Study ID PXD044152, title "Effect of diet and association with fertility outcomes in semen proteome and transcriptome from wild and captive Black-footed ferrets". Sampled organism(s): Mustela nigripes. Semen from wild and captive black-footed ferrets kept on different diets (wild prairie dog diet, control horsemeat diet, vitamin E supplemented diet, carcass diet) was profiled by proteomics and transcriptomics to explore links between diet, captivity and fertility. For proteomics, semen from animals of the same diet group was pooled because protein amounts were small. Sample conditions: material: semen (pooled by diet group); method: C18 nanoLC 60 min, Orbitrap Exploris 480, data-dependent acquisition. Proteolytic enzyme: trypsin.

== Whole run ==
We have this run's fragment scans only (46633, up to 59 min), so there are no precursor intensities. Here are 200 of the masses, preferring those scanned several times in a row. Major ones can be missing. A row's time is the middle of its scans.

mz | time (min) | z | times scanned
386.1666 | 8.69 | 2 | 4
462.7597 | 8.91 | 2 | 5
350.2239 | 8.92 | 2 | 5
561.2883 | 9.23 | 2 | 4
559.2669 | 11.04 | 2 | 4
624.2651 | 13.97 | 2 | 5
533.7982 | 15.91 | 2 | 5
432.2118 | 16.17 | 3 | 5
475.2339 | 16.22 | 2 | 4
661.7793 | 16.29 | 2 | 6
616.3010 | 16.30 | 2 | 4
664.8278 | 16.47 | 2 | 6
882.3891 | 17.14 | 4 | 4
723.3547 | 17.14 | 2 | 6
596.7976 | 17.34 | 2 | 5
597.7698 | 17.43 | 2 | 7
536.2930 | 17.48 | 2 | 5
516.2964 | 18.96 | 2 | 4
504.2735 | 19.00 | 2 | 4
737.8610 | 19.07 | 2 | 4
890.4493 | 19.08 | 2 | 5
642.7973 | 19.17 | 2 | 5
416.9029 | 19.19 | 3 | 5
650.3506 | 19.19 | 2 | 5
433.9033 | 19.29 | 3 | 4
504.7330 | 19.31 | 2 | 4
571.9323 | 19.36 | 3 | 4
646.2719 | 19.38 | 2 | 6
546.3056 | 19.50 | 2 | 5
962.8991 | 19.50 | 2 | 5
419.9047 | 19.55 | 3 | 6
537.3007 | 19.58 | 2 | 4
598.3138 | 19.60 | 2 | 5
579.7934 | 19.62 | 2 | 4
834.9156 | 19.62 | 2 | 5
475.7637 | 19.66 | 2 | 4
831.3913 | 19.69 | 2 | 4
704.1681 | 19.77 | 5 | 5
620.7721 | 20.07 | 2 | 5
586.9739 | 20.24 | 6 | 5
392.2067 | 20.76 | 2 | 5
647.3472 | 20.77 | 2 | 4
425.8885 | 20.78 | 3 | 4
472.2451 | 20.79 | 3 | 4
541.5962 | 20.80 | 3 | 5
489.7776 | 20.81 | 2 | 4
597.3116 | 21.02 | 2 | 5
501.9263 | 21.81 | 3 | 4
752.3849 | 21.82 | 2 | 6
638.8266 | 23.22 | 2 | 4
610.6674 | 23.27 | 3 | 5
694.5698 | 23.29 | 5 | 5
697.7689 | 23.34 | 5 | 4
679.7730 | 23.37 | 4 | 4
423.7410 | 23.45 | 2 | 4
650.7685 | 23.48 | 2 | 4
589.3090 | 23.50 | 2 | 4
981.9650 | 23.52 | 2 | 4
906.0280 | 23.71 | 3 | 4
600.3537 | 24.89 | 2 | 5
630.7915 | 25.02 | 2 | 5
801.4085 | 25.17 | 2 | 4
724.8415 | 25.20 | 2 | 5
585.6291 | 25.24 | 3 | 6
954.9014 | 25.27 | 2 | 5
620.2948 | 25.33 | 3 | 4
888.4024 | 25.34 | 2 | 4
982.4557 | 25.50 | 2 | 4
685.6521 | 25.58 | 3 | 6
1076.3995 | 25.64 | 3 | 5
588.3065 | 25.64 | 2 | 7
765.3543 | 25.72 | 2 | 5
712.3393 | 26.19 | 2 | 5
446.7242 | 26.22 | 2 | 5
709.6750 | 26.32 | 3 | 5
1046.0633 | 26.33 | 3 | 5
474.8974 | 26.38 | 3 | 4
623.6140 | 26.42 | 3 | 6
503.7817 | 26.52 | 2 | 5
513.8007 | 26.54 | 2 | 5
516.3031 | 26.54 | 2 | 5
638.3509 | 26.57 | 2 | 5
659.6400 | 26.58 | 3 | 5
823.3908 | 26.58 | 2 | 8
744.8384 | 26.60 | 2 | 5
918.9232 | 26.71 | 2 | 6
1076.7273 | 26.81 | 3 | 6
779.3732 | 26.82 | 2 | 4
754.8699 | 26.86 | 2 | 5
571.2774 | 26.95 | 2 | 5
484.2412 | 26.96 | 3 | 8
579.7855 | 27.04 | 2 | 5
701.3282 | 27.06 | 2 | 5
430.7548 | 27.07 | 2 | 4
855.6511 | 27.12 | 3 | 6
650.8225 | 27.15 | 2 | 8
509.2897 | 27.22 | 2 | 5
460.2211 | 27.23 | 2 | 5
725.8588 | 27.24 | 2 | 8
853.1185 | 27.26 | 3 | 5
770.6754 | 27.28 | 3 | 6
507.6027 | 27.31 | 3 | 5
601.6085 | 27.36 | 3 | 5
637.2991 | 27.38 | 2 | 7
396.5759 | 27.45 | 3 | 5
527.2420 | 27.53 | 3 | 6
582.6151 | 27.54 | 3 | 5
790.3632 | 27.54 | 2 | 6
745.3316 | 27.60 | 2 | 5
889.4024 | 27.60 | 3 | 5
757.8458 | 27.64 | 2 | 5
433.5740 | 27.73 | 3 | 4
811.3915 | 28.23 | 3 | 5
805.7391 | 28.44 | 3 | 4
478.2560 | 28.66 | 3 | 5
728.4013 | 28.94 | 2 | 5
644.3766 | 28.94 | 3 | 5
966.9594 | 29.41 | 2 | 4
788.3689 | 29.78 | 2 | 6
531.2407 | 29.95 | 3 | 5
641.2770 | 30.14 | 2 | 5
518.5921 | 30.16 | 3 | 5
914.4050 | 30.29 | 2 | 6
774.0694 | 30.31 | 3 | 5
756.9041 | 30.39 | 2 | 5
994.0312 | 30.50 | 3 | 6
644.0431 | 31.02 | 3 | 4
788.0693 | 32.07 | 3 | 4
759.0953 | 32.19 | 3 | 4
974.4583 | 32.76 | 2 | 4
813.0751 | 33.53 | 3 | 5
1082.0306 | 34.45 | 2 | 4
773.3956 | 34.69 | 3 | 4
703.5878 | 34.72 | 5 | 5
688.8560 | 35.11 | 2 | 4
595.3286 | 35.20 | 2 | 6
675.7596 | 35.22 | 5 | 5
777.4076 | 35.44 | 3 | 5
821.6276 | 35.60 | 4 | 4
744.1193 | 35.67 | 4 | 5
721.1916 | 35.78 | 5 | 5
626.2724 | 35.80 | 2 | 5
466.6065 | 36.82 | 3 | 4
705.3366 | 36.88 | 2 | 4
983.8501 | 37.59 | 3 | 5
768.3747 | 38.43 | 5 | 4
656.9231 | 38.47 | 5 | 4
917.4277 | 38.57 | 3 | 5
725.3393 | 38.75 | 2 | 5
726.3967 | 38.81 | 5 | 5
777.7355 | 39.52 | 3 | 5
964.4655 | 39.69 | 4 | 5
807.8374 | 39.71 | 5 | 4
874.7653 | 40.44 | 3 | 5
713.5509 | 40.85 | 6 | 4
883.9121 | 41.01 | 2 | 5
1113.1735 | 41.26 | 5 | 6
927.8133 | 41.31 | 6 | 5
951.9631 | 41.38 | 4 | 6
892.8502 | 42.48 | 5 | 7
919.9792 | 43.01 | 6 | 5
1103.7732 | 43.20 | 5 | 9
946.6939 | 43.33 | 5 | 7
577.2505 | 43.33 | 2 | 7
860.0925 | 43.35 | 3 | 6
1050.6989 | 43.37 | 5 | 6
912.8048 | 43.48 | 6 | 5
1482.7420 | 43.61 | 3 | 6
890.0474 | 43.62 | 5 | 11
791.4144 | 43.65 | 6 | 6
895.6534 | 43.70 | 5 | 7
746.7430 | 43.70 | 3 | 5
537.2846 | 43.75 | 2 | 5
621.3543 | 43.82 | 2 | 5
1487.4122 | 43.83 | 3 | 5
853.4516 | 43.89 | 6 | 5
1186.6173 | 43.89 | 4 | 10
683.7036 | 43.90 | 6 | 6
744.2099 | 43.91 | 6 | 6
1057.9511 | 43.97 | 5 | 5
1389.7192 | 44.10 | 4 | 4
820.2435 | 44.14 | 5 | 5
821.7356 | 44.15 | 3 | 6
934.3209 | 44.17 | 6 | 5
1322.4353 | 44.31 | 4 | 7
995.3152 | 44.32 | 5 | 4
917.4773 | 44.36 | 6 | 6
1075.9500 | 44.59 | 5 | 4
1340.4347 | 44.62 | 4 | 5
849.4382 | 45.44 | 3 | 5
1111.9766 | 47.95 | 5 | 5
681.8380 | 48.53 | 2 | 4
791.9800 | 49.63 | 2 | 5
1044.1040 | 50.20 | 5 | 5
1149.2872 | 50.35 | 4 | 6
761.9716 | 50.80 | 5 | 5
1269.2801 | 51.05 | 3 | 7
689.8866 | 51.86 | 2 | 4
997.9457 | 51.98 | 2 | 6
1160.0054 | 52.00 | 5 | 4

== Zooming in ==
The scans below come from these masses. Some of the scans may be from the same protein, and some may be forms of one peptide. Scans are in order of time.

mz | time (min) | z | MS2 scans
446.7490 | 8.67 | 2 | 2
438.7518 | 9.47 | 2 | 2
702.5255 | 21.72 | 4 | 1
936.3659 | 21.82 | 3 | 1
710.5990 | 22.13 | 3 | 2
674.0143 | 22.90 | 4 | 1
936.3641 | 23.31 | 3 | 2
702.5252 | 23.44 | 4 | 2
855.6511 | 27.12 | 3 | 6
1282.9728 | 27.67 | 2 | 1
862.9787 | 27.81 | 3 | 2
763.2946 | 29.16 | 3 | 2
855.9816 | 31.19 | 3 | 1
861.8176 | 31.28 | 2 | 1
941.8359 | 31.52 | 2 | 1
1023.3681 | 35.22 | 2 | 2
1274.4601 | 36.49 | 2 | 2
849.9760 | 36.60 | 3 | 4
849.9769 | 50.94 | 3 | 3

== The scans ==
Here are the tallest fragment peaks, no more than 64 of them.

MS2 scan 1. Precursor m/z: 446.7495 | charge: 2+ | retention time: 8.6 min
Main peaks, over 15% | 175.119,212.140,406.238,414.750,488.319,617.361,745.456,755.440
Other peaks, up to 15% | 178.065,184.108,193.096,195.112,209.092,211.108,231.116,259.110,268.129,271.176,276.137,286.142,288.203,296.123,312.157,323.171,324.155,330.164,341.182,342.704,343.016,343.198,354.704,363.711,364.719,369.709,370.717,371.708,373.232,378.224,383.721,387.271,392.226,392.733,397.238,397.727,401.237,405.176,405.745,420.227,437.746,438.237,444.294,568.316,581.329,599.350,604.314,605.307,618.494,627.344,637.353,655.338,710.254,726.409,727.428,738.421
Plausible peptides:
* M[Oxidation]KETVIR, probability 99%
Peak annotations:
| m/z | ion |
|---|---|
| 175.119 | y1 |
| 288.203 | y2 |
| 387.271 | y3 |
| 488.319 | y4 |
| 617.361 | y5 |
| 745.456 | y6 |
| 373.232 | y6++ |
| 276.137 | b2 |
| 405.176 | b3 |
| 271.176 | y2-NH3 |
| 599.350 | y5-H2O |
| 364.719 | y6-NH3++ |
| 212.140 | b2-CH4SO |
| 259.110 | b2-NH3 |
| 341.182 | b3-CH4SO |
| 414.750 | precursor-CH4SO++ |
| 437.746 | precursor-H2O++ |
| 438.237 | precursor-NH3++ |
| 312.157 | ETV-H2O internal |
| 330.164 | ETV internal |

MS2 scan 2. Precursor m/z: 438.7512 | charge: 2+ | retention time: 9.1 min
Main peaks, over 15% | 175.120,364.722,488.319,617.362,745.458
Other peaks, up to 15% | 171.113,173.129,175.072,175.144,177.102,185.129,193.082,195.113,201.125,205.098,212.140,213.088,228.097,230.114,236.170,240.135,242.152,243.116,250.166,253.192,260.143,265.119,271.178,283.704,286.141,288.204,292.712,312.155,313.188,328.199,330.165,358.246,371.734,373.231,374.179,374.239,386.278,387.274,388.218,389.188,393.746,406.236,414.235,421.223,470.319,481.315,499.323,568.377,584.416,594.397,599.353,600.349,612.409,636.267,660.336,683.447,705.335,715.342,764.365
Compared with scan 1, the neutral mass is about 16.00 Da lighter. Shared peaks include scan 1's y1, y2, y3, y4, y5, y6 and y6++. Shifted by that mass: that scan's b2 to 260.143, b3 to 389.188.
Plausible peptides:
* MKETVIR, probability 99%
Peak annotations:
| m/z | ion |
|---|---|
| 175.120 | y1 |
| 288.204 | y2 |
| 387.274 | y3 |
| 488.319 | y4 |
| 617.362 | y5 |
| 745.458 | y6 |
| 373.231 | y6++ |
| 260.143 | b2 |
| 389.188 | b3 |
| 271.178 | y2-NH3 |
| 599.353 | y5-H2O |
| 364.722 | y6-NH3++ |
| 243.116 | b2-NH3 |
| 173.129 | TV-CO internal |
| 201.125 | TV internal |
| 312.155 | ETV-H2O internal |
| 330.165 | ETV internal |

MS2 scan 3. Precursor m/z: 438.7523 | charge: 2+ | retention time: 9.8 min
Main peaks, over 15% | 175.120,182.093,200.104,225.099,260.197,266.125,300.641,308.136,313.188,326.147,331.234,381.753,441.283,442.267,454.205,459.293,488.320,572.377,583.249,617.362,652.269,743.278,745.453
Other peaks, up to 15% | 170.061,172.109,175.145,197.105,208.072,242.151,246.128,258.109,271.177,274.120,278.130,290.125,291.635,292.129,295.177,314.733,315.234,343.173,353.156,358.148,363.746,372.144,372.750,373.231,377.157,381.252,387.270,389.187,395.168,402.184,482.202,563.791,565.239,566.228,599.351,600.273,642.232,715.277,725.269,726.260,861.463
Same precursor as scan 2. Recurring here: scan 2's b3, y1, y3, y4, y5, y6 and y6++.
Plausible peptides:
* MKETVIR, probability 99%
Peak annotations:
| m/z | ion |
|---|---|
| 175.120 | y1 |
| 387.270 | y3 |
| 488.320 | y4 |
| 617.362 | y5 |
| 745.453 | y6 |
| 373.231 | y6++ |
| 389.187 | b3 |
| 271.177 | y2-NH3 |
| 599.351 | y5-H2O |
Another precursor seems to contribute: TSHQEC[Carbamidomethyl]IQAIK (3+, m/z 438.89): y2 260.197, b3 326.147, y3 331.234, b4 454.205, y4 459.293, y5 572.377, b5 583.249, b6 743.278

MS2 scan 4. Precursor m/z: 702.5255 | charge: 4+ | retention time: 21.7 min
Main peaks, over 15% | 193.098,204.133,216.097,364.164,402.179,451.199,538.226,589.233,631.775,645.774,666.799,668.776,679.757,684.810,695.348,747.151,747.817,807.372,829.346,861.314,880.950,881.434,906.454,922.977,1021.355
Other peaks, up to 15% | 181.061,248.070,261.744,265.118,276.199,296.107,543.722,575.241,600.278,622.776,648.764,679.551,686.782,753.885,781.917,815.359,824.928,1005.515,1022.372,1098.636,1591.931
Plausible peptides:
* NKC[Carbamidomethyl]QFHSDC[Carbamidomethyl]IFGYEC[Carbamidomethyl]C[Carbamidomethyl]YSSC[Carbamidomethyl]GK, probability 99%
Peak annotations:
| m/z | ion |
|---|---|
| 204.133 | y2 |
| 364.164 | y3 |
| 451.199 | y4 |
| 538.226 | y5 |
| 861.314 | y7 |
| 1021.355 | y8 |
| 815.359 | b6 |
| 589.233 | b9++ |
| 645.774 | b10++ |
| 747.817 | b12++ |
| 829.346 | b13++ |

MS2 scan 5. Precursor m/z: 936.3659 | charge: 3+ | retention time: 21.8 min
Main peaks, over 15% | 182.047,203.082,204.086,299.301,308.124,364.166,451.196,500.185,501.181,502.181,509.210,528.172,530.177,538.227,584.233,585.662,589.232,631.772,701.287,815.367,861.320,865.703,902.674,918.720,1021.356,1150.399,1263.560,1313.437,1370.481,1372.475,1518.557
The same neutral mass as scan 4, in a different charge state and at about the same time. Shared peaks include that scan's b6, b9++, y3, y4, y5, y7 and y8.
Plausible peptides:
* NKC[Carbamidomethyl]QFHSDC[Carbamidomethyl]IFGYEC[Carbamidomethyl]C[Carbamidomethyl]YSSC[Carbamidomethyl]GK, probability 99%
Peak annotations:
| m/z | ion |
|---|---|
| 364.166 | y3 |
| 451.196 | y4 |
| 538.227 | y5 |
| 701.287 | y6 |
| 861.320 | y7 |
| 1021.356 | y8 |
| 1150.399 | y9 |
| 1313.437 | y10 |
| 1370.481 | y11 |
| 815.367 | b6 |
| 509.210 | b8++ |
| 589.232 | b9++ |
| 502.181 | y8-H2O++ |

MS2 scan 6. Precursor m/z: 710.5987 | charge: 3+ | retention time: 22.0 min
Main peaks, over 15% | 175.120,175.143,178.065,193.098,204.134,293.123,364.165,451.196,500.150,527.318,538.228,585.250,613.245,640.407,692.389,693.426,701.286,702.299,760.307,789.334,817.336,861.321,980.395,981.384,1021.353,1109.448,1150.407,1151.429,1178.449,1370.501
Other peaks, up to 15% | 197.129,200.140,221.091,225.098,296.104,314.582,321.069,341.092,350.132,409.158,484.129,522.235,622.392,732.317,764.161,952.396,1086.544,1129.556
Compared with scan 4, this peptide measures about 677.30 Da lighter. Recurring here: that scan's y2, y3, y4, y5, y7 and y8.
Plausible peptides:
* HSDC[Carbamidomethyl]IFGYEC[Carbamidomethyl]C[Carbamidomethyl]YSSC[Carbamidomethyl]GK, probability 99%
Peak annotations:
| m/z | ion |
|---|---|
| 204.134 | y2 |
| 364.165 | y3 |
| 451.196 | y4 |
| 538.228 | y5 |
| 701.286 | y6 |
| 861.321 | y7 |
| 1021.353 | y8 |
| 1150.407 | y9 |
| 225.098 | b2 |
| 500.150 | b4 |
| 613.245 | b5 |
| 760.307 | b6 |
| 817.336 | b7 |
| 980.395 | b8 |
| 1109.448 | b9 |
| 732.317 | a6 |
| 789.334 | a7 |
| 952.396 | a8 |
| 193.098 | GY-CO internal |
| 221.091 | GY internal |
| 321.069 | C[Carbamidomethyl]C[Carbamidomethyl] internal |
| 350.132 | GYE internal |
| 484.129 | C[Carbamidomethyl]C[Carbamidomethyl]Y internal |

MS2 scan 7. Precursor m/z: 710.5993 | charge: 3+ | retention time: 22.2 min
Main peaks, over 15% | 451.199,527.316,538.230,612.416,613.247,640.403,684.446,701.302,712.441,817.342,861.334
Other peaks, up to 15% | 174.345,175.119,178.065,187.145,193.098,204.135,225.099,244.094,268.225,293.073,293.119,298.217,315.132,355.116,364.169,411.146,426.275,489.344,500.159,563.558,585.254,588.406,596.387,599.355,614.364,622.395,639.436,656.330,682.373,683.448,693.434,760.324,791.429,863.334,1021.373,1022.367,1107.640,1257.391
Same precursor as scan 6 and at about the same time. Shared peaks include scan 6's b7, y2, y3, y4, y5, y6, y7 and y8.
Plausible peptides:
* HSDC[Carbamidomethyl]IFGYEC[Carbamidomethyl]C[Carbamidomethyl]YSSC[Carbamidomethyl]GK, probability 99%
Peak annotations:
| m/z | ion |
|---|---|
| 204.135 | y2 |
| 364.169 | y3 |
| 451.199 | y4 |
| 538.230 | y5 |
| 701.302 | y6 |
| 861.334 | y7 |
| 1021.373 | y8 |
| 225.099 | b2 |
| 500.159 | b4 |
| 613.247 | b5 |
| 760.324 | b6 |
| 817.342 | b7 |
| 585.254 | a5 |

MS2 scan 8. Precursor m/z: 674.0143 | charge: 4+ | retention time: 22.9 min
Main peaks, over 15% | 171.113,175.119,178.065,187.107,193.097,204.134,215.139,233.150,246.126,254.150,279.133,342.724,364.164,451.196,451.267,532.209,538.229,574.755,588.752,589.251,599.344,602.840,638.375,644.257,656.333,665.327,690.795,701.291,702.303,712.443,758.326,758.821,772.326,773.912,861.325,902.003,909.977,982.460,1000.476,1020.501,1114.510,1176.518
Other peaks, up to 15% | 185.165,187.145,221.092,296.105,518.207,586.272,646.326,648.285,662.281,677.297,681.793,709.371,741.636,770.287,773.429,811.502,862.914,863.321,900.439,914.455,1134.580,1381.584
Relative to scan 4, the neutral mass is about 114.04 Da lighter. The peaks in common include scan 4's y2, y3, y4, y5 and y7. Moved by the same mass, divided by the ion's charge: scan 4's b9++ to 532.209 (b8++ here), b10++ to 588.752 (b9++ here), b12++ to 690.795 (b11++ here), b13++ to 772.326 (b12++ here).
Plausible peptides:
* KC[Carbamidomethyl]QFHSDC[Carbamidomethyl]IFGYEC[Carbamidomethyl]C[Carbamidomethyl]YSSC[Carbamidomethyl]GK, probability 99%
Peak annotations:
| m/z | ion |
|---|---|
| 204.134 | y2 |
| 364.164 | y3 |
| 451.196 | y4 |
| 538.229 | y5 |
| 701.291 | y6 |
| 861.325 | y7 |
| 532.209 | b8++ |
| 588.752 | b9++ |
| 662.281 | b10++ |
| 690.795 | b11++ |
| 772.326 | b12++ |
| 187.107 | y2-NH3 |
| 681.793 | b11-H2O++ |
| 589.251 | b9++ iso1 |

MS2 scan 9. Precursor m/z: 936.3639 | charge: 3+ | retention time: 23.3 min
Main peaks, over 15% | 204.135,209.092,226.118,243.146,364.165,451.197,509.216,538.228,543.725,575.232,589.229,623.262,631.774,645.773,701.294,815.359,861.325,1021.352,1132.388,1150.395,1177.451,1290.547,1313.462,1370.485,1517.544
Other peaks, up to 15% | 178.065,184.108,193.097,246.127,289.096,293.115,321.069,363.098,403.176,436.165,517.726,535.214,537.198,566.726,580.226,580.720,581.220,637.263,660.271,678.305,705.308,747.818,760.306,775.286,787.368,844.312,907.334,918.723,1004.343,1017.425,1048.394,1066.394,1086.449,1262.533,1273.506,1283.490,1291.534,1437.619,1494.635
The same neutral mass as scan 4, at another charge, but 2 min later. Recurring here: that scan's b10++, b12++, y2, y3, y4, y5, y7 and y8.
Plausible peptides:
* NKC[Carbamidomethyl]QFHSDC[Carbamidomethyl]IFGYEC[Carbamidomethyl]C[Carbamidomethyl]YSSC[Carbamidomethyl]GK, probability 99%
Peak annotations:
| m/z | ion |
|---|---|
| 204.135 | y2 |
| 364.165 | y3 |
| 451.197 | y4 |
| 538.228 | y5 |
| 701.294 | y6 |
| 861.325 | y7 |
| 1021.352 | y8 |
| 1150.395 | y9 |
| 1313.462 | y10 |
| 1370.485 | y11 |
| 1517.544 | y12 |
| 243.146 | b2 |
| 403.176 | b3 |
| 678.305 | b5 |
| 815.359 | b6 |
| 1017.425 | b8 |
| 509.216 | b8++ |
| 1177.451 | b9 |
| 589.229 | b9++ |
| 1290.547 | b10 |
| 645.773 | b10++ |
| 1437.619 | b11 |
| 1494.635 | b12 |
| 747.818 | b12++ |
| 1004.343 | y8-NH3 |
| 1132.388 | y9-H2O |
| 226.118 | b2-NH3 |
| 580.226 | b9-H2O++ |
| 580.720 | b9-NH3++ |
| 1273.506 | b10-NH3 |
| 637.263 | b10-NH3++ |
| 787.368 | a6 |
| 289.096 | C[Carbamidomethyl]Q internal |
| 293.115 | YE internal |
| 321.069 | C[Carbamidomethyl]C[Carbamidomethyl] internal |
| 363.098 | SDC[Carbamidomethyl] internal |
| 436.165 | C[Carbamidomethyl]QF internal |
| 581.220 | b9-NH3++ iso1 |

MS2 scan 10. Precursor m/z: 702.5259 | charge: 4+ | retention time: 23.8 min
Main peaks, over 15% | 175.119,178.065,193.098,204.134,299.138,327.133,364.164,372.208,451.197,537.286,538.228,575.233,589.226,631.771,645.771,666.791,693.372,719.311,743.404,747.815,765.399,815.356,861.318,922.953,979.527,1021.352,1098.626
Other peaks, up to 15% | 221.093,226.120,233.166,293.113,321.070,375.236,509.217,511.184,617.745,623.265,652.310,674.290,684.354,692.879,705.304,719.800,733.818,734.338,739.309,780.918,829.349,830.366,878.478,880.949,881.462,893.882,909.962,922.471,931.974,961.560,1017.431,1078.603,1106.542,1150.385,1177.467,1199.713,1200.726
The same neutral mass as scan 5, at another charge, but 2 min later. Recurring here: that scan's b8++, b9++, y3, y4, y5, y7, y8 and y9.
Plausible peptides:
* NKC[Carbamidomethyl]QFHSDC[Carbamidomethyl]IFGYEC[Carbamidomethyl]C[Carbamidomethyl]YSSC[Carbamidomethyl]GK, probability 99%
Peak annotations:
| m/z | ion |
|---|---|
| 204.134 | y2 |
| 364.164 | y3 |
| 451.197 | y4 |
| 538.228 | y5 |
| 861.318 | y7 |
| 1021.352 | y8 |
| 511.184 | y8++ |
| 1150.385 | y9 |
| 815.356 | b6 |
| 1017.431 | b8 |
| 509.217 | b8++ |
| 1177.467 | b9 |
| 589.226 | b9++ |
| 645.771 | b10++ |
| 719.311 | b11++ |
| 747.815 | b12++ |
| 829.349 | b13++ |
| 893.882 | b14++ |
| 226.120 | b2-NH3 |
| 739.309 | b12-NH3++ |
| 193.098 | GY-CO internal |
| 221.093 | GY internal |
| 293.113 | YE internal |
| 321.070 | C[Carbamidomethyl]C[Carbamidomethyl] internal |
Another precursor seems to contribute: YYVTIIDAPGHR (2+, m/z 702.87): y1 175.119, b2 327.133, y5 537.286, y7 765.399, y8 878.478, y9 979.527, y10 1078.603

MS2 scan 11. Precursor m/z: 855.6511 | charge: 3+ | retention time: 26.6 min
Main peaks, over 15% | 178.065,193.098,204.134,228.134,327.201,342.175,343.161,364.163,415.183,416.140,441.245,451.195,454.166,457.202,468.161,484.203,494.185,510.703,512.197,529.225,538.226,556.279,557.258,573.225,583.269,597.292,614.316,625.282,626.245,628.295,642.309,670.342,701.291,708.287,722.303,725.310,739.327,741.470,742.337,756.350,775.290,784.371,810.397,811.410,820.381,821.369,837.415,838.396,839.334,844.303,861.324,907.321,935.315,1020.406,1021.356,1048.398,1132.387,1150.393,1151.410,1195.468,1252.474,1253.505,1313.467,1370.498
Relative to scan 8, this peptide measures about 128.10 Da lighter. Shared peaks include scan 8's y2, y3, y4, y5, y6 and y7. Shifted by that mass, divided by the ion's charge: scan 8's b8++ to 468.161 (b7++ here), b12++ to 708.287 (b11++ here).
Plausible peptides:
* C[Carbamidomethyl]QFHSDC[Carbamidomethyl]IFGYEC[Carbamidomethyl]C[Carbamidomethyl]YSSC[Carbamidomethyl]GK, probability 99%
Peak annotations:
| m/z | ion |
|---|---|
| 204.134 | y2 |
| 364.163 | y3 |
| 451.195 | y4 |
| 538.226 | y5 |
| 701.291 | y6 |
| 861.324 | y7 |
| 1021.356 | y8 |
| 1150.393 | y9 |
| 1313.467 | y10 |
| 1370.498 | y11 |
| 573.225 | b4 |
| 775.290 | b6 |
| 935.315 | b7 |
| 468.161 | b7++ |
| 1048.398 | b8 |
| 1195.468 | b9 |
| 1252.474 | b10 |
| 708.287 | b11++ |
| 844.303 | y7-NH3 |
| 1132.387 | y9-H2O |
| 907.321 | a7 |
| 1020.406 | a8 |

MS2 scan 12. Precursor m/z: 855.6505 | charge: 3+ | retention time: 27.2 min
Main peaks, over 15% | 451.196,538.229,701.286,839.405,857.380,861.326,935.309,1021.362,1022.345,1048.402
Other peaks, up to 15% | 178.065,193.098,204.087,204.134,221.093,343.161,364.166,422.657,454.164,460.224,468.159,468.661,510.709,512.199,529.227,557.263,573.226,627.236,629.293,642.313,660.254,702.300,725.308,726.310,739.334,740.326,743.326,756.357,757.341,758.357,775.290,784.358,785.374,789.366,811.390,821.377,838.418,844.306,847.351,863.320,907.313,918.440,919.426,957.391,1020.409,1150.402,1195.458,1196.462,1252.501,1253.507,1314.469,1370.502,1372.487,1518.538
Same precursor as scan 11. Recurring here: that scan's y3, y4, y5, y6, y7, y8, y9 and y11.
Plausible peptides:
* C[Carbamidomethyl]QFHSDC[Carbamidomethyl]IFGYEC[Carbamidomethyl]C[Carbamidomethyl]YSSC[Carbamidomethyl]GK, probability 99%
Peak annotations:
| m/z | ion |
|---|---|
| 204.134 | y2 |
| 364.166 | y3 |
| 451.196 | y4 |
| 538.229 | y5 |
| 701.286 | y6 |
| 861.326 | y7 |
| 1021.362 | y8 |
| 1150.402 | y9 |
| 1370.502 | y11 |
| 573.226 | b4 |
| 660.254 | b5 |
| 775.290 | b6 |
| 935.309 | b7 |
| 468.159 | b7++ |
| 1048.402 | b8 |
| 1195.458 | b9 |
| 1252.501 | b10 |
| 844.306 | y7-NH3 |
| 422.657 | y7-NH3++ |
| 1020.409 | a8 |
| 1196.462 | b9 iso1 |
| 1253.507 | b10 iso1 |

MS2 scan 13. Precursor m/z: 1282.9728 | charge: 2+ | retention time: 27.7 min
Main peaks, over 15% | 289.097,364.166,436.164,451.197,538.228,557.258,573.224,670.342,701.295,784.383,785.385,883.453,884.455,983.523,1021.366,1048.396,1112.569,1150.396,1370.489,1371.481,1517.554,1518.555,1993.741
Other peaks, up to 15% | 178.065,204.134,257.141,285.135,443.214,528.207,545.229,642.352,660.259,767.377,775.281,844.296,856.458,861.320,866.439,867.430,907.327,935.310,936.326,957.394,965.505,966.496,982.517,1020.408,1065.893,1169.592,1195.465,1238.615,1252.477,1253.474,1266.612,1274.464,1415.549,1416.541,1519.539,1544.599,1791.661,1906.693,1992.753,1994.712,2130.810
The same neutral mass as scan 11, in a different charge state. The peaks in common include that scan's y3, y4, y5, y6, y7, y8, y9 and y11.
Plausible peptides:
* C[Carbamidomethyl]QFHSDC[Carbamidomethyl]IFGYEC[Carbamidomethyl]C[Carbamidomethyl]YSSC[Carbamidomethyl]GK, probability 99%
Peak annotations:
| m/z | ion |
|---|---|
| 204.134 | y2 |
| 364.166 | y3 |
| 451.197 | y4 |
| 538.228 | y5 |
| 701.295 | y6 |
| 861.320 | y7 |
| 1021.366 | y8 |
| 1150.396 | y9 |
| 1370.489 | y11 |
| 1517.554 | y12 |
| 1992.753 | y16 |
| 289.097 | b2 |
| 436.164 | b3 |
| 573.224 | b4 |
| 660.259 | b5 |
| 775.281 | b6 |
| 935.310 | b7 |
| 1048.396 | b8 |
| 1195.465 | b9 |
| 1252.477 | b10 |
| 1415.549 | b11 |
| 1544.599 | b12 |
| 844.296 | y7-NH3 |
| 545.229 | a4 |
| 1020.408 | a8 |
| 1274.464 | precursor-NH3++ |
| 1253.474 | b10 iso1 |
| 1416.541 | b11 iso1 |
| 1518.555 | y12 iso1 |
| 1993.741 | y16 iso1 |

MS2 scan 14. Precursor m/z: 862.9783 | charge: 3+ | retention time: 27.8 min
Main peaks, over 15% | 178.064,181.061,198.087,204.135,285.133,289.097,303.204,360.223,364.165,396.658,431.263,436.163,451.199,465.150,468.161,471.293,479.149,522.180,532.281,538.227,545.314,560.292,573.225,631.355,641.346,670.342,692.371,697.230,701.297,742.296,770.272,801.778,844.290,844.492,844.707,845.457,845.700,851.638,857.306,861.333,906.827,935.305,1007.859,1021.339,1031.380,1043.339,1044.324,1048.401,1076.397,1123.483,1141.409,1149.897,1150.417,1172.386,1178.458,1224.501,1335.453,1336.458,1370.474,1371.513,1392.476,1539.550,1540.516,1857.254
Against scan 11, this peptide measures about 21.98 Da heavier. Recurring here: scan 11's b8, y2, y3, y4, y5, y6, y7 and y8. Shifted by that mass: scan 11's y9 to 1172.386, y10 to 1335.453, y11 to 1392.476.
Plausible peptides:
* C[Carbamidomethyl]QFHSDC[Carbamidomethyl]IFGYEC[Carbamidomethyl]C[Carbamidomethyl]YSSC[Carbamidomethyl]GK plus a sodium ion in place of a proton (+21.982 Da), site not determined, probability 90%
Peak annotations:
| m/z | ion |
|---|---|
| 204.135 | y2 |
| 364.165 | y3 |
| 451.199 | y4 |
| 538.227 | y5 |
| 701.297 | y6 |
| 861.333 | y7 |
| 1021.339 | y8 |
| 1172.386 | y9 |
| 1335.453 | y10 |
| 1392.476 | y11 |
| 1539.550 | y12 |
| 770.272 | y12++ |
| 906.827 | y14++ |
| 1007.859 | y16++ |
| 1076.397 | y17++ |
| 289.097 | b2 |
| 436.163 | b3 |
| 573.225 | b4 |
| 935.305 | b7 |
| 468.161 | b7++ |
| 1048.401 | b8 |
| 844.290 | y7-NH3 |
| 1141.409 | y18-NH3++ |
| 1031.380 | b8-NH3 |
| 1178.458 | b9-NH3 |
| 857.306 | precursor-NH3+++ |
| 285.133 | FH internal |
| 1336.458 | y10 iso1 |

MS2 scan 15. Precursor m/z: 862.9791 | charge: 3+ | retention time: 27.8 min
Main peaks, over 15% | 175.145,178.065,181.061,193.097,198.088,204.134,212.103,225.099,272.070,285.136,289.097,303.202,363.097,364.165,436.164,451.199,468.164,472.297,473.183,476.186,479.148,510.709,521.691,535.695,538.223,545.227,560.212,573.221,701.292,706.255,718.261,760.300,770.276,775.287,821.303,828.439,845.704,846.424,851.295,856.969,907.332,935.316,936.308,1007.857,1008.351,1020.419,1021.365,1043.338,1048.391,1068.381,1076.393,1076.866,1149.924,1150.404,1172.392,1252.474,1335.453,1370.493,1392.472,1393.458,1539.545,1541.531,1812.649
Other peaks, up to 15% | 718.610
Same precursor as scan 14 and at about the same time. Shared peaks include that scan's y6, y9, y10, y11, y12, y12++, y16++ and y17++.
Plausible peptides:
* C[Carbamidomethyl]QFHSDC[Carbamidomethyl]IFGYEC[Carbamidomethyl]C[Carbamidomethyl]YSSC[Carbamidomethyl]GK, carrying a sodium ion in place of a proton (+21.982 Da) at an undetermined site, probability 90%
Peak annotations:
| m/z | ion |
|---|---|
| 204.134 | y2 |
| 364.165 | y3 |
| 451.199 | y4 |
| 538.223 | y5 |
| 701.292 | y6 |
| 1021.365 | y8 |
| 1172.392 | y9 |
| 1335.453 | y10 |
| 1392.472 | y11 |
| 1539.545 | y12 |
| 770.276 | y12++ |
| 1812.649 | y14 |
| 1007.857 | y16++ |
| 1076.393 | y17++ |
| 1149.924 | y18++ |
| 289.097 | b2 |
| 436.164 | b3 |
| 573.221 | b4 |
| 775.287 | b6 |
| 935.316 | b7 |
| 468.164 | b7++ |
| 1048.391 | b8 |
| 1252.474 | b10 |
| 272.070 | b2-NH3 |
| 545.227 | a4 |
| 856.969 | precursor-H2O+++ |
| 225.099 | HS internal |
| 285.136 | FH internal |
| 363.097 | SDC[Carbamidomethyl] internal |
| 1008.351 | y16++ iso1 |

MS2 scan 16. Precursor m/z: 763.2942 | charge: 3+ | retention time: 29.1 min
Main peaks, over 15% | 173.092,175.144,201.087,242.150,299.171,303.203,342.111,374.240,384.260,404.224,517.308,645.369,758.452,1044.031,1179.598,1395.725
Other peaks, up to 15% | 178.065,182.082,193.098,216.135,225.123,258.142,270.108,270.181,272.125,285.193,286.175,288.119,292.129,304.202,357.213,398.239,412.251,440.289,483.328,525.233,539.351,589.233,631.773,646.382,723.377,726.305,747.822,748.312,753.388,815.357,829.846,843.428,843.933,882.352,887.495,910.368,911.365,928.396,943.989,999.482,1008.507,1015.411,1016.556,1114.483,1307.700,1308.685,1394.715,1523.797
Relative to scan 9, this peptide measures about 519.21 Da lighter. The peaks in common include that scan's b6, b9++ and b12++. Shifted by that mass: scan 9's y6 to 182.082 (y1 here), y7 to 342.111 (y2 here).
Plausible peptides:
* NKC[Carbamidomethyl]QFHSDC[Carbamidomethyl]IFGYEC[Carbamidomethyl]C[Carbamidomethyl]Y, probability 75%
Peak annotations:
| m/z | ion |
|---|---|
| 182.082 | y1 |
| 342.111 | y2 |
| 815.357 | b6 |
| 589.233 | b9++ |
| 747.822 | b12++ |

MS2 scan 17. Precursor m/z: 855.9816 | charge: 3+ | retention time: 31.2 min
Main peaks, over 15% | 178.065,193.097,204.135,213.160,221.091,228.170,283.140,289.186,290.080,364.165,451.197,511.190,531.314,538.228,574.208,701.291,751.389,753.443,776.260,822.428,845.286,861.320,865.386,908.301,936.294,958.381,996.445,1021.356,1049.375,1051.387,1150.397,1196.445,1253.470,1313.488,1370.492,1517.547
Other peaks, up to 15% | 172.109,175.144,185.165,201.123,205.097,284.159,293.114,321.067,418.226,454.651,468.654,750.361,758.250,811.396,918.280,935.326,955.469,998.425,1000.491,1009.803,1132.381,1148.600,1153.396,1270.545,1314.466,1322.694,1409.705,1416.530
Relative to scan 11, this peptide measures about 0.99 Da heavier. Recurring here: that scan's y3, y4, y5, y6, y7, y8, y9 and y11. Moved by the same mass, divided by the ion's charge: scan 11's b4 to 574.208, b7 to 936.294, b7++ to 468.654, b8 to 1049.375, b9 to 1196.445.
Plausible peptides:
* C[Carbamidomethyl]Q[Deamidated]FHSDC[Carbamidomethyl]IFGYEC[Carbamidomethyl]C[Carbamidomethyl]YSSC[Carbamidomethyl]GK, probability 99%
Peak annotations:
| m/z | ion |
|---|---|
| 204.135 | y2 |
| 364.165 | y3 |
| 451.197 | y4 |
| 538.228 | y5 |
| 701.291 | y6 |
| 861.320 | y7 |
| 1021.356 | y8 |
| 1150.397 | y9 |
| 1370.492 | y11 |
| 1517.547 | y12 |
| 290.080 | b2 |
| 574.208 | b4 |
| 776.260 | b6 |
| 936.294 | b7 |
| 468.654 | b7++ |
| 1049.375 | b8 |
| 1196.445 | b9 |
| 1253.470 | b10 |
| 1416.530 | b11 |
| 1132.381 | y9-H2O |
| 758.250 | b6-H2O |
| 918.280 | b7-H2O |
| 908.301 | a7 |
| 193.097 | GY-CO internal |
| 205.097 | FG internal |
| 221.091 | GY internal |
| 293.114 | YE internal |
| 321.067 | C[Carbamidomethyl]C[Carbamidomethyl] internal |

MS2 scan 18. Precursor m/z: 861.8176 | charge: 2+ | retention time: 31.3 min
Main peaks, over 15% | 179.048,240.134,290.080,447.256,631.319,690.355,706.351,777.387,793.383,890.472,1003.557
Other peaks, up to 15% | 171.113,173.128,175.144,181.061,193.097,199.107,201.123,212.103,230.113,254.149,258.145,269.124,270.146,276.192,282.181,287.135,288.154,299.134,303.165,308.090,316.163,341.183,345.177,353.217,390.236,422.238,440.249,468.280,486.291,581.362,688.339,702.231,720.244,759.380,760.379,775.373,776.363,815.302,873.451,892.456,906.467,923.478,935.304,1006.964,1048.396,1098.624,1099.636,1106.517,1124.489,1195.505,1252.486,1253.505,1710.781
Compared with scan 12, the neutral mass is about 842.31 Da lighter. Recurring here: that scan's b7, b8 and b10. Moved by the same mass: scan 12's y8 to 179.048 (y1 here), y9 to 308.090 (y2 here).
Plausible peptides:
* C[Carbamidomethyl]QFHSDC[Carbamidomethyl]IFGYEC[Carbamidomethyl], probability 85%
Peak annotations:
| m/z | ion |
|---|---|
| 179.048 | y1 |
| 308.090 | y2 |
| 935.304 | b7 |
| 1048.396 | b8 |
| 1252.486 | b10 |
| 290.080 | y2-H2O |

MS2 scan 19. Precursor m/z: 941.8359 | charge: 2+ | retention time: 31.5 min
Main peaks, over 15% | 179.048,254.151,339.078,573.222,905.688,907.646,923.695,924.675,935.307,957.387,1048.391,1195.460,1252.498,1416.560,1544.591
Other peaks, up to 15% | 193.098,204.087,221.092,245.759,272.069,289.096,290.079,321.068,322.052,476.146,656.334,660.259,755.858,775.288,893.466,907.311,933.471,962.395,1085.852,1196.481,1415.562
Compared with scan 18, this peptide measures about 160.04 Da heavier. Recurring here: that scan's b7, b8, b10 and y1.
Plausible peptides:
* C[Carbamidomethyl]QFHSDC[Carbamidomethyl]IFGYEC[Carbamidomethyl]C[Carbamidomethyl], probability 99%
Peak annotations:
| m/z | ion |
|---|---|
| 179.048 | y1 |
| 339.078 | y2 |
| 289.096 | b2 |
| 573.222 | b4 |
| 660.259 | b5 |
| 775.288 | b6 |
| 935.307 | b7 |
| 1048.391 | b8 |
| 1195.460 | b9 |
| 1252.498 | b10 |
| 1415.562 | b11 |
| 1544.591 | b12 |
| 321.068 | y2-H2O |
| 272.069 | b2-NH3 |
| 907.311 | a7 |
| 193.098 | GY-CO internal |
| 221.092 | GY internal |
| 290.079 | EC[Carbamidomethyl] internal |
| 1416.560 | b11 iso1 |

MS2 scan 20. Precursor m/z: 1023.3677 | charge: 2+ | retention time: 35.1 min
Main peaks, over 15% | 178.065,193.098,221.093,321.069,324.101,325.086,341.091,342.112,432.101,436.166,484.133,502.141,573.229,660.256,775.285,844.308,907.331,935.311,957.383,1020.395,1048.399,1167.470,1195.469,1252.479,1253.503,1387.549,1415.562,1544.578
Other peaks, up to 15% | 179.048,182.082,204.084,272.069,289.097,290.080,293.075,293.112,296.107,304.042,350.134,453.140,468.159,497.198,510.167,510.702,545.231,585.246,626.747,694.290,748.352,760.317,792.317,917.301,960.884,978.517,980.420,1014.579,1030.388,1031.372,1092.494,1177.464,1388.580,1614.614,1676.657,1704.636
Relative to scan 19, the neutral mass is about 163.06 Da heavier. The peaks in common include that scan's b5, b6, b7, b8, b9, b10, b11 and b12. Moved by the same mass: scan 19's y1 to 342.112 (y2 here), y2 to 502.141 (y3 here).
Plausible peptides:
* C[Carbamidomethyl]QFHSDC[Carbamidomethyl]IFGYEC[Carbamidomethyl]C[Carbamidomethyl]Y, probability 99%
Peak annotations:
| m/z | ion |
|---|---|
| 182.082 | y1 |
| 342.112 | y2 |
| 502.141 | y3 |
| 289.097 | b2 |
| 436.166 | b3 |
| 573.229 | b4 |
| 660.256 | b5 |
| 775.285 | b6 |
| 935.311 | b7 |
| 468.159 | b7++ |
| 1048.399 | b8 |
| 1195.469 | b9 |
| 1252.479 | b10 |
| 626.747 | b10++ |
| 1415.562 | b11 |
| 1544.578 | b12 |
| 1704.636 | b13 |
| 324.101 | y2-H2O |
| 484.133 | y3-H2O |
| 272.069 | b2-NH3 |
| 917.301 | b7-H2O |
| 1030.388 | b8-H2O |
| 1031.372 | b8-NH3 |
| 1177.464 | b9-H2O |
| 844.308 | b13-NH3++ |
| 545.231 | a4 |
| 1167.470 | a9 |
| 1387.549 | a11 |
| 193.098 | GY-CO internal |
| 221.093 | GY internal |
| 290.080 | EC[Carbamidomethyl] internal |
| 293.075 | C[Carbamidomethyl]C[Carbamidomethyl]-CO internal |
| 293.112 | YE internal |
| 321.069 | C[Carbamidomethyl]C[Carbamidomethyl] internal |
| 350.134 | GYE internal |
| 510.167 | GYEC[Carbamidomethyl] internal |

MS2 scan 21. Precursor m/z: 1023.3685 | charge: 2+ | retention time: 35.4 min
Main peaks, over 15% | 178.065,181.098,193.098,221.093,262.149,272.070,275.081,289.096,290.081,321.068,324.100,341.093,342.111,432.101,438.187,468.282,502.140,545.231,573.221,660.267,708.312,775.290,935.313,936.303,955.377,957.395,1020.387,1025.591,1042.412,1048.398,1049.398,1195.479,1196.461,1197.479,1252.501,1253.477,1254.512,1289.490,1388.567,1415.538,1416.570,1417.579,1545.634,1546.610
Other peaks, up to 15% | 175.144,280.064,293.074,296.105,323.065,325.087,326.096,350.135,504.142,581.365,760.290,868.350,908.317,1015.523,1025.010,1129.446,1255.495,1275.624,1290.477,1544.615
Same precursor as scan 20 and at about the same time. Recurring here: scan 20's b6, b7, b8, b9, b10, b11, y2 and y3.
Plausible peptides:
* C[Carbamidomethyl]QFHSDC[Carbamidomethyl]IFGYEC[Carbamidomethyl]C[Carbamidomethyl]Y, probability 99%
Peak annotations:
| m/z | ion |
|---|---|
| 342.111 | y2 |
| 502.140 | y3 |
| 289.096 | b2 |
| 573.221 | b4 |
| 660.267 | b5 |
| 775.290 | b6 |
| 935.313 | b7 |
| 1048.398 | b8 |
| 1195.479 | b9 |
| 1252.501 | b10 |
| 1415.538 | b11 |
| 1544.615 | b12 |
| 324.100 | y2-H2O |
| 272.070 | b2-NH3 |
| 545.231 | a4 |
| 350.135 | GYE internal |

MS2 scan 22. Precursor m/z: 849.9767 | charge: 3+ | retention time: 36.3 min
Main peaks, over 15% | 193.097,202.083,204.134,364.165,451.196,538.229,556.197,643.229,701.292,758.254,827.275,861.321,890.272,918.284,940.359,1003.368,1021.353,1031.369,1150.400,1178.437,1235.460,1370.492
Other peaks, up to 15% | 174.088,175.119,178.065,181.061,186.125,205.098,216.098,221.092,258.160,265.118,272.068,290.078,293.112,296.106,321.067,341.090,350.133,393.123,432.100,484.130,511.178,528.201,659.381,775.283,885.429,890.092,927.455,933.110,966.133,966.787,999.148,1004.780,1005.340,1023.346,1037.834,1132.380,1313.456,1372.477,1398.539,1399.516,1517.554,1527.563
Compared with scan 12, the neutral mass is about 17.02 Da lighter. Recurring here: scan 12's y3, y4, y5, y6, y7, y8, y9 and y11. Moved by the same mass: scan 12's b4 to 556.197, b5 to 643.229, b6 to 758.254, b7 to 918.284, b8 to 1031.369.
Plausible peptides:
* C[Carbamidomethyl]Q[Ammonia-loss]FHSDC[Carbamidomethyl]IFGYEC[Carbamidomethyl]C[Carbamidomethyl]YSSC[Carbamidomethyl]GK, probability 75%
Peak annotations:
| m/z | ion |
|---|---|
| 204.134 | y2 |
| 364.165 | y3 |
| 451.196 | y4 |
| 538.229 | y5 |
| 701.292 | y6 |
| 861.321 | y7 |
| 1021.353 | y8 |
| 511.178 | y8++ |
| 1150.400 | y9 |
| 1313.456 | y10 |
| 1370.492 | y11 |
| 1517.554 | y12 |
| 272.068 | b2 |
| 556.197 | b4 |
| 643.229 | b5 |
| 758.254 | b6 |
| 918.284 | b7 |
| 1031.369 | b8 |
| 1178.437 | b9 |
| 1235.460 | b10 |
| 1527.563 | b12 |
| 186.125 | y2-H2O |
| 1132.380 | y9-H2O |
| 528.201 | a4 |
| 1003.368 | a8 |
| 193.097 | GY-CO internal |
| 205.098 | FG internal |
| 221.092 | GY internal |
| 265.118 | YE-CO internal |
| 290.078 | EC[Carbamidomethyl] internal |
| 293.112 | YE internal |
| 321.067 | C[Carbamidomethyl]C[Carbamidomethyl] internal |
| 350.133 | GYE internal |
| 484.130 | C[Carbamidomethyl]C[Carbamidomethyl]Y internal |

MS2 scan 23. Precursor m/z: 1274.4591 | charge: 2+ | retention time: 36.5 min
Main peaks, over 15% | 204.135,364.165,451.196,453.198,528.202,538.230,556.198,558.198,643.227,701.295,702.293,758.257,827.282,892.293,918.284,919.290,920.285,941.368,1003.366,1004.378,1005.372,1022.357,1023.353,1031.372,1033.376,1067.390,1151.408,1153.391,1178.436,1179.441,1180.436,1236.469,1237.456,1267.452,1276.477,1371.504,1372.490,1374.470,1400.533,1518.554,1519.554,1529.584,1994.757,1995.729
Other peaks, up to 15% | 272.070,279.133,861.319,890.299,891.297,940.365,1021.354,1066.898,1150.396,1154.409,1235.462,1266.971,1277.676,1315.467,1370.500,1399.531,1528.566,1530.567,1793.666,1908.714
Compared with scan 12, this peptide measures about 17.03 Da lighter. The peaks in common include that scan's y2, y3, y4, y5, y6, y7, y8 and y9. Shifted by that mass: that scan's b4 to 556.198, b5 to 643.227, b6 to 758.257, b7 to 918.284, b8 to 1031.372.
Plausible peptides:
* C[Carbamidomethyl]Q[Ammonia-loss]FHSDC[Carbamidomethyl]IFGYEC[Carbamidomethyl]C[Carbamidomethyl]YSSC[Carbamidomethyl]GK, probability 75%
Peak annotations:
| m/z | ion |
|---|---|
| 204.135 | y2 |
| 364.165 | y3 |
| 451.196 | y4 |
| 538.230 | y5 |
| 701.295 | y6 |
| 861.319 | y7 |
| 1021.354 | y8 |
| 1150.396 | y9 |
| 272.070 | b2 |
| 556.198 | b4 |
| 643.227 | b5 |
| 758.257 | b6 |
| 918.284 | b7 |
| 1031.372 | b8 |
| 1178.436 | b9 |
| 1235.462 | b10 |
| 528.202 | a4 |
| 919.290 | b7 iso1 |
| 920.285 | b7 iso2 |

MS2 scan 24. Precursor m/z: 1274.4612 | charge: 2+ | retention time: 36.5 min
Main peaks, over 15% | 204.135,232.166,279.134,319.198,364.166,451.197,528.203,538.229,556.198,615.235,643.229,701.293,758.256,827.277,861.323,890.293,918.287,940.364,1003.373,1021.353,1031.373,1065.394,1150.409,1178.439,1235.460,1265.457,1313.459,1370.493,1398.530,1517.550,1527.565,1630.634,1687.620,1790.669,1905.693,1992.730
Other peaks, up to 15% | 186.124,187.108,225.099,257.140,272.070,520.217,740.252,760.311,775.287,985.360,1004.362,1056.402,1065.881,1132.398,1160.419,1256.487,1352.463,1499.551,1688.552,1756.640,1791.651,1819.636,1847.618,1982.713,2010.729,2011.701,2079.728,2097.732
Compared with scan 12, the neutral mass is about 17.02 Da lighter. Recurring here: that scan's y2, y3, y4, y5, y6, y7, y8 and y11. Shifted by that mass: scan 12's b4 to 556.198, b5 to 643.229, b6 to 758.256, b7 to 918.287, b8 to 1031.373.
Plausible peptides:
* C[Carbamidomethyl]Q[Ammonia-loss]FHSDC[Carbamidomethyl]IFGYEC[Carbamidomethyl]C[Carbamidomethyl]YSSC[Carbamidomethyl]GK, probability 75%
Peak annotations:
| m/z | ion |
|---|---|
| 204.135 | y2 |
| 364.166 | y3 |
| 451.197 | y4 |
| 538.229 | y5 |
| 701.293 | y6 |
| 861.323 | y7 |
| 1021.353 | y8 |
| 1313.459 | y10 |
| 1370.493 | y11 |
| 1517.550 | y12 |
| 1630.634 | y13 |
| 1790.669 | y14 |
| 1905.693 | y15 |
| 1992.730 | y16 |
| 1065.394 | y17++ |
| 272.070 | b2 |
| 556.198 | b4 |
| 643.229 | b5 |
| 758.256 | b6 |
| 918.287 | b7 |
| 1031.373 | b8 |
| 1178.439 | b9 |
| 1235.460 | b10 |
| 1398.530 | b11 |
| 1527.565 | b12 |
| 1847.618 | b14 |
| 2097.732 | b16 |
| 186.124 | y2-H2O |
| 187.108 | y2-NH3 |
| 520.217 | y5-H2O |
| 1352.463 | y11-H2O |
| 1499.551 | y12-H2O |
| 740.252 | b6-H2O |
| 1160.419 | b9-H2O |
| 2079.728 | b16-H2O |
| 528.203 | a4 |
| 615.235 | a5 |
| 890.293 | a7 |
| 1003.373 | a8 |
| 1819.636 | a14 |
| 1265.457 | precursor-H2O++ |
| 225.099 | HS internal |

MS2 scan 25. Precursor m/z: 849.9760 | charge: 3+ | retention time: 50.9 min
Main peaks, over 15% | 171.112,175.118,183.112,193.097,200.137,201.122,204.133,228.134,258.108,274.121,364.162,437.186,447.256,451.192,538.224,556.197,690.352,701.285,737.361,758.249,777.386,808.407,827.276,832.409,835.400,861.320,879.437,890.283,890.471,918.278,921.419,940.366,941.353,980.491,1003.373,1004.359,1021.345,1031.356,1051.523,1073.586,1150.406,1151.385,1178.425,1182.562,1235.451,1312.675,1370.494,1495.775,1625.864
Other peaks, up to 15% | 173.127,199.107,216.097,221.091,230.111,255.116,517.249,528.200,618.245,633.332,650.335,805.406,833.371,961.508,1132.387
Compared with scan 12, this peptide measures about 17.02 Da lighter. Shared peaks include scan 12's y3, y4, y5, y6, y7, y8, y9 and y11. Moved by the same mass: scan 12's b4 to 556.197, b6 to 758.249, b7 to 918.278, b8 to 1031.356, b9 to 1178.425.
Plausible peptides:
* C[Carbamidomethyl]Q[Ammonia-loss]FHSDC[Carbamidomethyl]IFGYEC[Carbamidomethyl]C[Carbamidomethyl]YSSC[Carbamidomethyl]GK, probability 70%
Peak annotations:
| m/z | ion |
|---|---|
| 204.133 | y2 |
| 364.162 | y3 |
| 451.192 | y4 |
| 538.224 | y5 |
| 701.285 | y6 |
| 861.320 | y7 |
| 1021.345 | y8 |
| 1150.406 | y9 |
| 1370.494 | y11 |
| 556.197 | b4 |
| 758.249 | b6 |
| 918.278 | b7 |
| 1031.356 | b8 |
| 1178.425 | b9 |
| 1235.451 | b10 |
| 1132.387 | y9-H2O |
| 528.200 | a4 |
| 890.283 | a7 |
| 1003.373 | a8 |
| 193.097 | GY-CO internal |
| 221.091 | GY internal |
| 274.121 | C[Carbamidomethyl]I internal |

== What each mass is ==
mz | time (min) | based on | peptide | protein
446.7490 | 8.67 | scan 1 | M[Oxidation]KETVIR | WAP domain-containing protein (M3Z1Q0)
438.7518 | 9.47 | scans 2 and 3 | MKETVIR | WAP domain-containing protein (M3Z1Q0)
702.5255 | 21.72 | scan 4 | NKC[Carbamidomethyl]QFHSDC[Carbamidomethyl]IFGYEC[Carbamidomethyl]C[Carbamidomethyl]YSSC[Carbamidomethyl]GK | WAP domain-containing protein (M3Z1Q0)
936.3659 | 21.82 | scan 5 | NKC[Carbamidomethyl]QFHSDC[Carbamidomethyl]IFGYEC[Carbamidomethyl]C[Carbamidomethyl]YSSC[Carbamidomethyl]GK | WAP domain-containing protein (M3Z1Q0)
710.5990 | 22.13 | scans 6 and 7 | HSDC[Carbamidomethyl]IFGYEC[Carbamidomethyl]C[Carbamidomethyl]YSSC[Carbamidomethyl]GK | WAP domain-containing protein (M3Z1Q0)
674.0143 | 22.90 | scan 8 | KC[Carbamidomethyl]QFHSDC[Carbamidomethyl]IFGYEC[Carbamidomethyl]C[Carbamidomethyl]YSSC[Carbamidomethyl]GK | WAP domain-containing protein (M3Z1Q0)
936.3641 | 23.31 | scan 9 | NKC[Carbamidomethyl]QFHSDC[Carbamidomethyl]IFGYEC[Carbamidomethyl]C[Carbamidomethyl]YSSC[Carbamidomethyl]GK | WAP domain-containing protein (M3Z1Q0)
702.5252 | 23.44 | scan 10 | NKC[Carbamidomethyl]QFHSDC[Carbamidomethyl]IFGYEC[Carbamidomethyl]C[Carbamidomethyl]YSSC[Carbamidomethyl]GK | WAP domain-containing protein (M3Z1Q0)
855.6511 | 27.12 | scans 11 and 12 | C[Carbamidomethyl]QFHSDC[Carbamidomethyl]IFGYEC[Carbamidomethyl]C[Carbamidomethyl]YSSC[Carbamidomethyl]GK | WAP domain-containing protein (M3Z1Q0)
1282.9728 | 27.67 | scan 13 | C[Carbamidomethyl]QFHSDC[Carbamidomethyl]IFGYEC[Carbamidomethyl]C[Carbamidomethyl]YSSC[Carbamidomethyl]GK | WAP domain-containing protein (M3Z1Q0)
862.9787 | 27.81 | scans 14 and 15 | C[Carbamidomethyl]QFHSDC[Carbamidomethyl]IFGYEC[Carbamidomethyl]C[Carbamidomethyl]YSSC[Carbamidomethyl]GK with a sodium ion in place of a proton (+21.982 Da); the site is not settled | WAP domain-containing protein (M3Z1Q0)
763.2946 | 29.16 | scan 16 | NKC[Carbamidomethyl]QFHSDC[Carbamidomethyl]IFGYEC[Carbamidomethyl]C[Carbamidomethyl]Y (uncertain) | WAP domain-containing protein (M3Z1Q0), if the peptide is right
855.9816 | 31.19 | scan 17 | C[Carbamidomethyl]Q[Deamidated]FHSDC[Carbamidomethyl]IFGYEC[Carbamidomethyl]C[Carbamidomethyl]YSSC[Carbamidomethyl]GK | WAP domain-containing protein (M3Z1Q0)
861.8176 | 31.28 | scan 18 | C[Carbamidomethyl]QFHSDC[Carbamidomethyl]IFGYEC[Carbamidomethyl] | WAP domain-containing protein (M3Z1Q0)
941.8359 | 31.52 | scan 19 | C[Carbamidomethyl]QFHSDC[Carbamidomethyl]IFGYEC[Carbamidomethyl]C[Carbamidomethyl] | WAP domain-containing protein (M3Z1Q0)
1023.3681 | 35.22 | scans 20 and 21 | C[Carbamidomethyl]QFHSDC[Carbamidomethyl]IFGYEC[Carbamidomethyl]C[Carbamidomethyl]Y | WAP domain-containing protein (M3Z1Q0)
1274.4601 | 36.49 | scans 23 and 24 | C[Carbamidomethyl]Q[Ammonia-loss]FHSDC[Carbamidomethyl]IFGYEC[Carbamidomethyl]C[Carbamidomethyl]YSSC[Carbamidomethyl]GK (uncertain) | WAP domain-containing protein (M3Z1Q0), if the peptide is right
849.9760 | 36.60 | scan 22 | C[Carbamidomethyl]Q[Ammonia-loss]FHSDC[Carbamidomethyl]IFGYEC[Carbamidomethyl]C[Carbamidomethyl]YSSC[Carbamidomethyl]GK (uncertain) | WAP domain-containing protein (M3Z1Q0), if the peptide is right
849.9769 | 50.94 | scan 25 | C[Carbamidomethyl]Q[Ammonia-loss]FHSDC[Carbamidomethyl]IFGYEC[Carbamidomethyl]C[Carbamidomethyl]YSSC[Carbamidomethyl]GK (uncertain) | WAP domain-containing protein (M3Z1Q0), if the peptide is right

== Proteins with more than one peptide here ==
- Scans 1, 2, 3, 4, 5, 6, 7, 8, 9, 10, 11, 12, 13, 14, 15, 17, 18, 19, 20 and 21: 8 peptides of WAP domain-containing protein (M3Z1Q0, Mustela putorius). These scans cover residues 41-62 and 67-73 of its 107 residues. Scans 16, 22, 23, 24 and 25 may belong here too.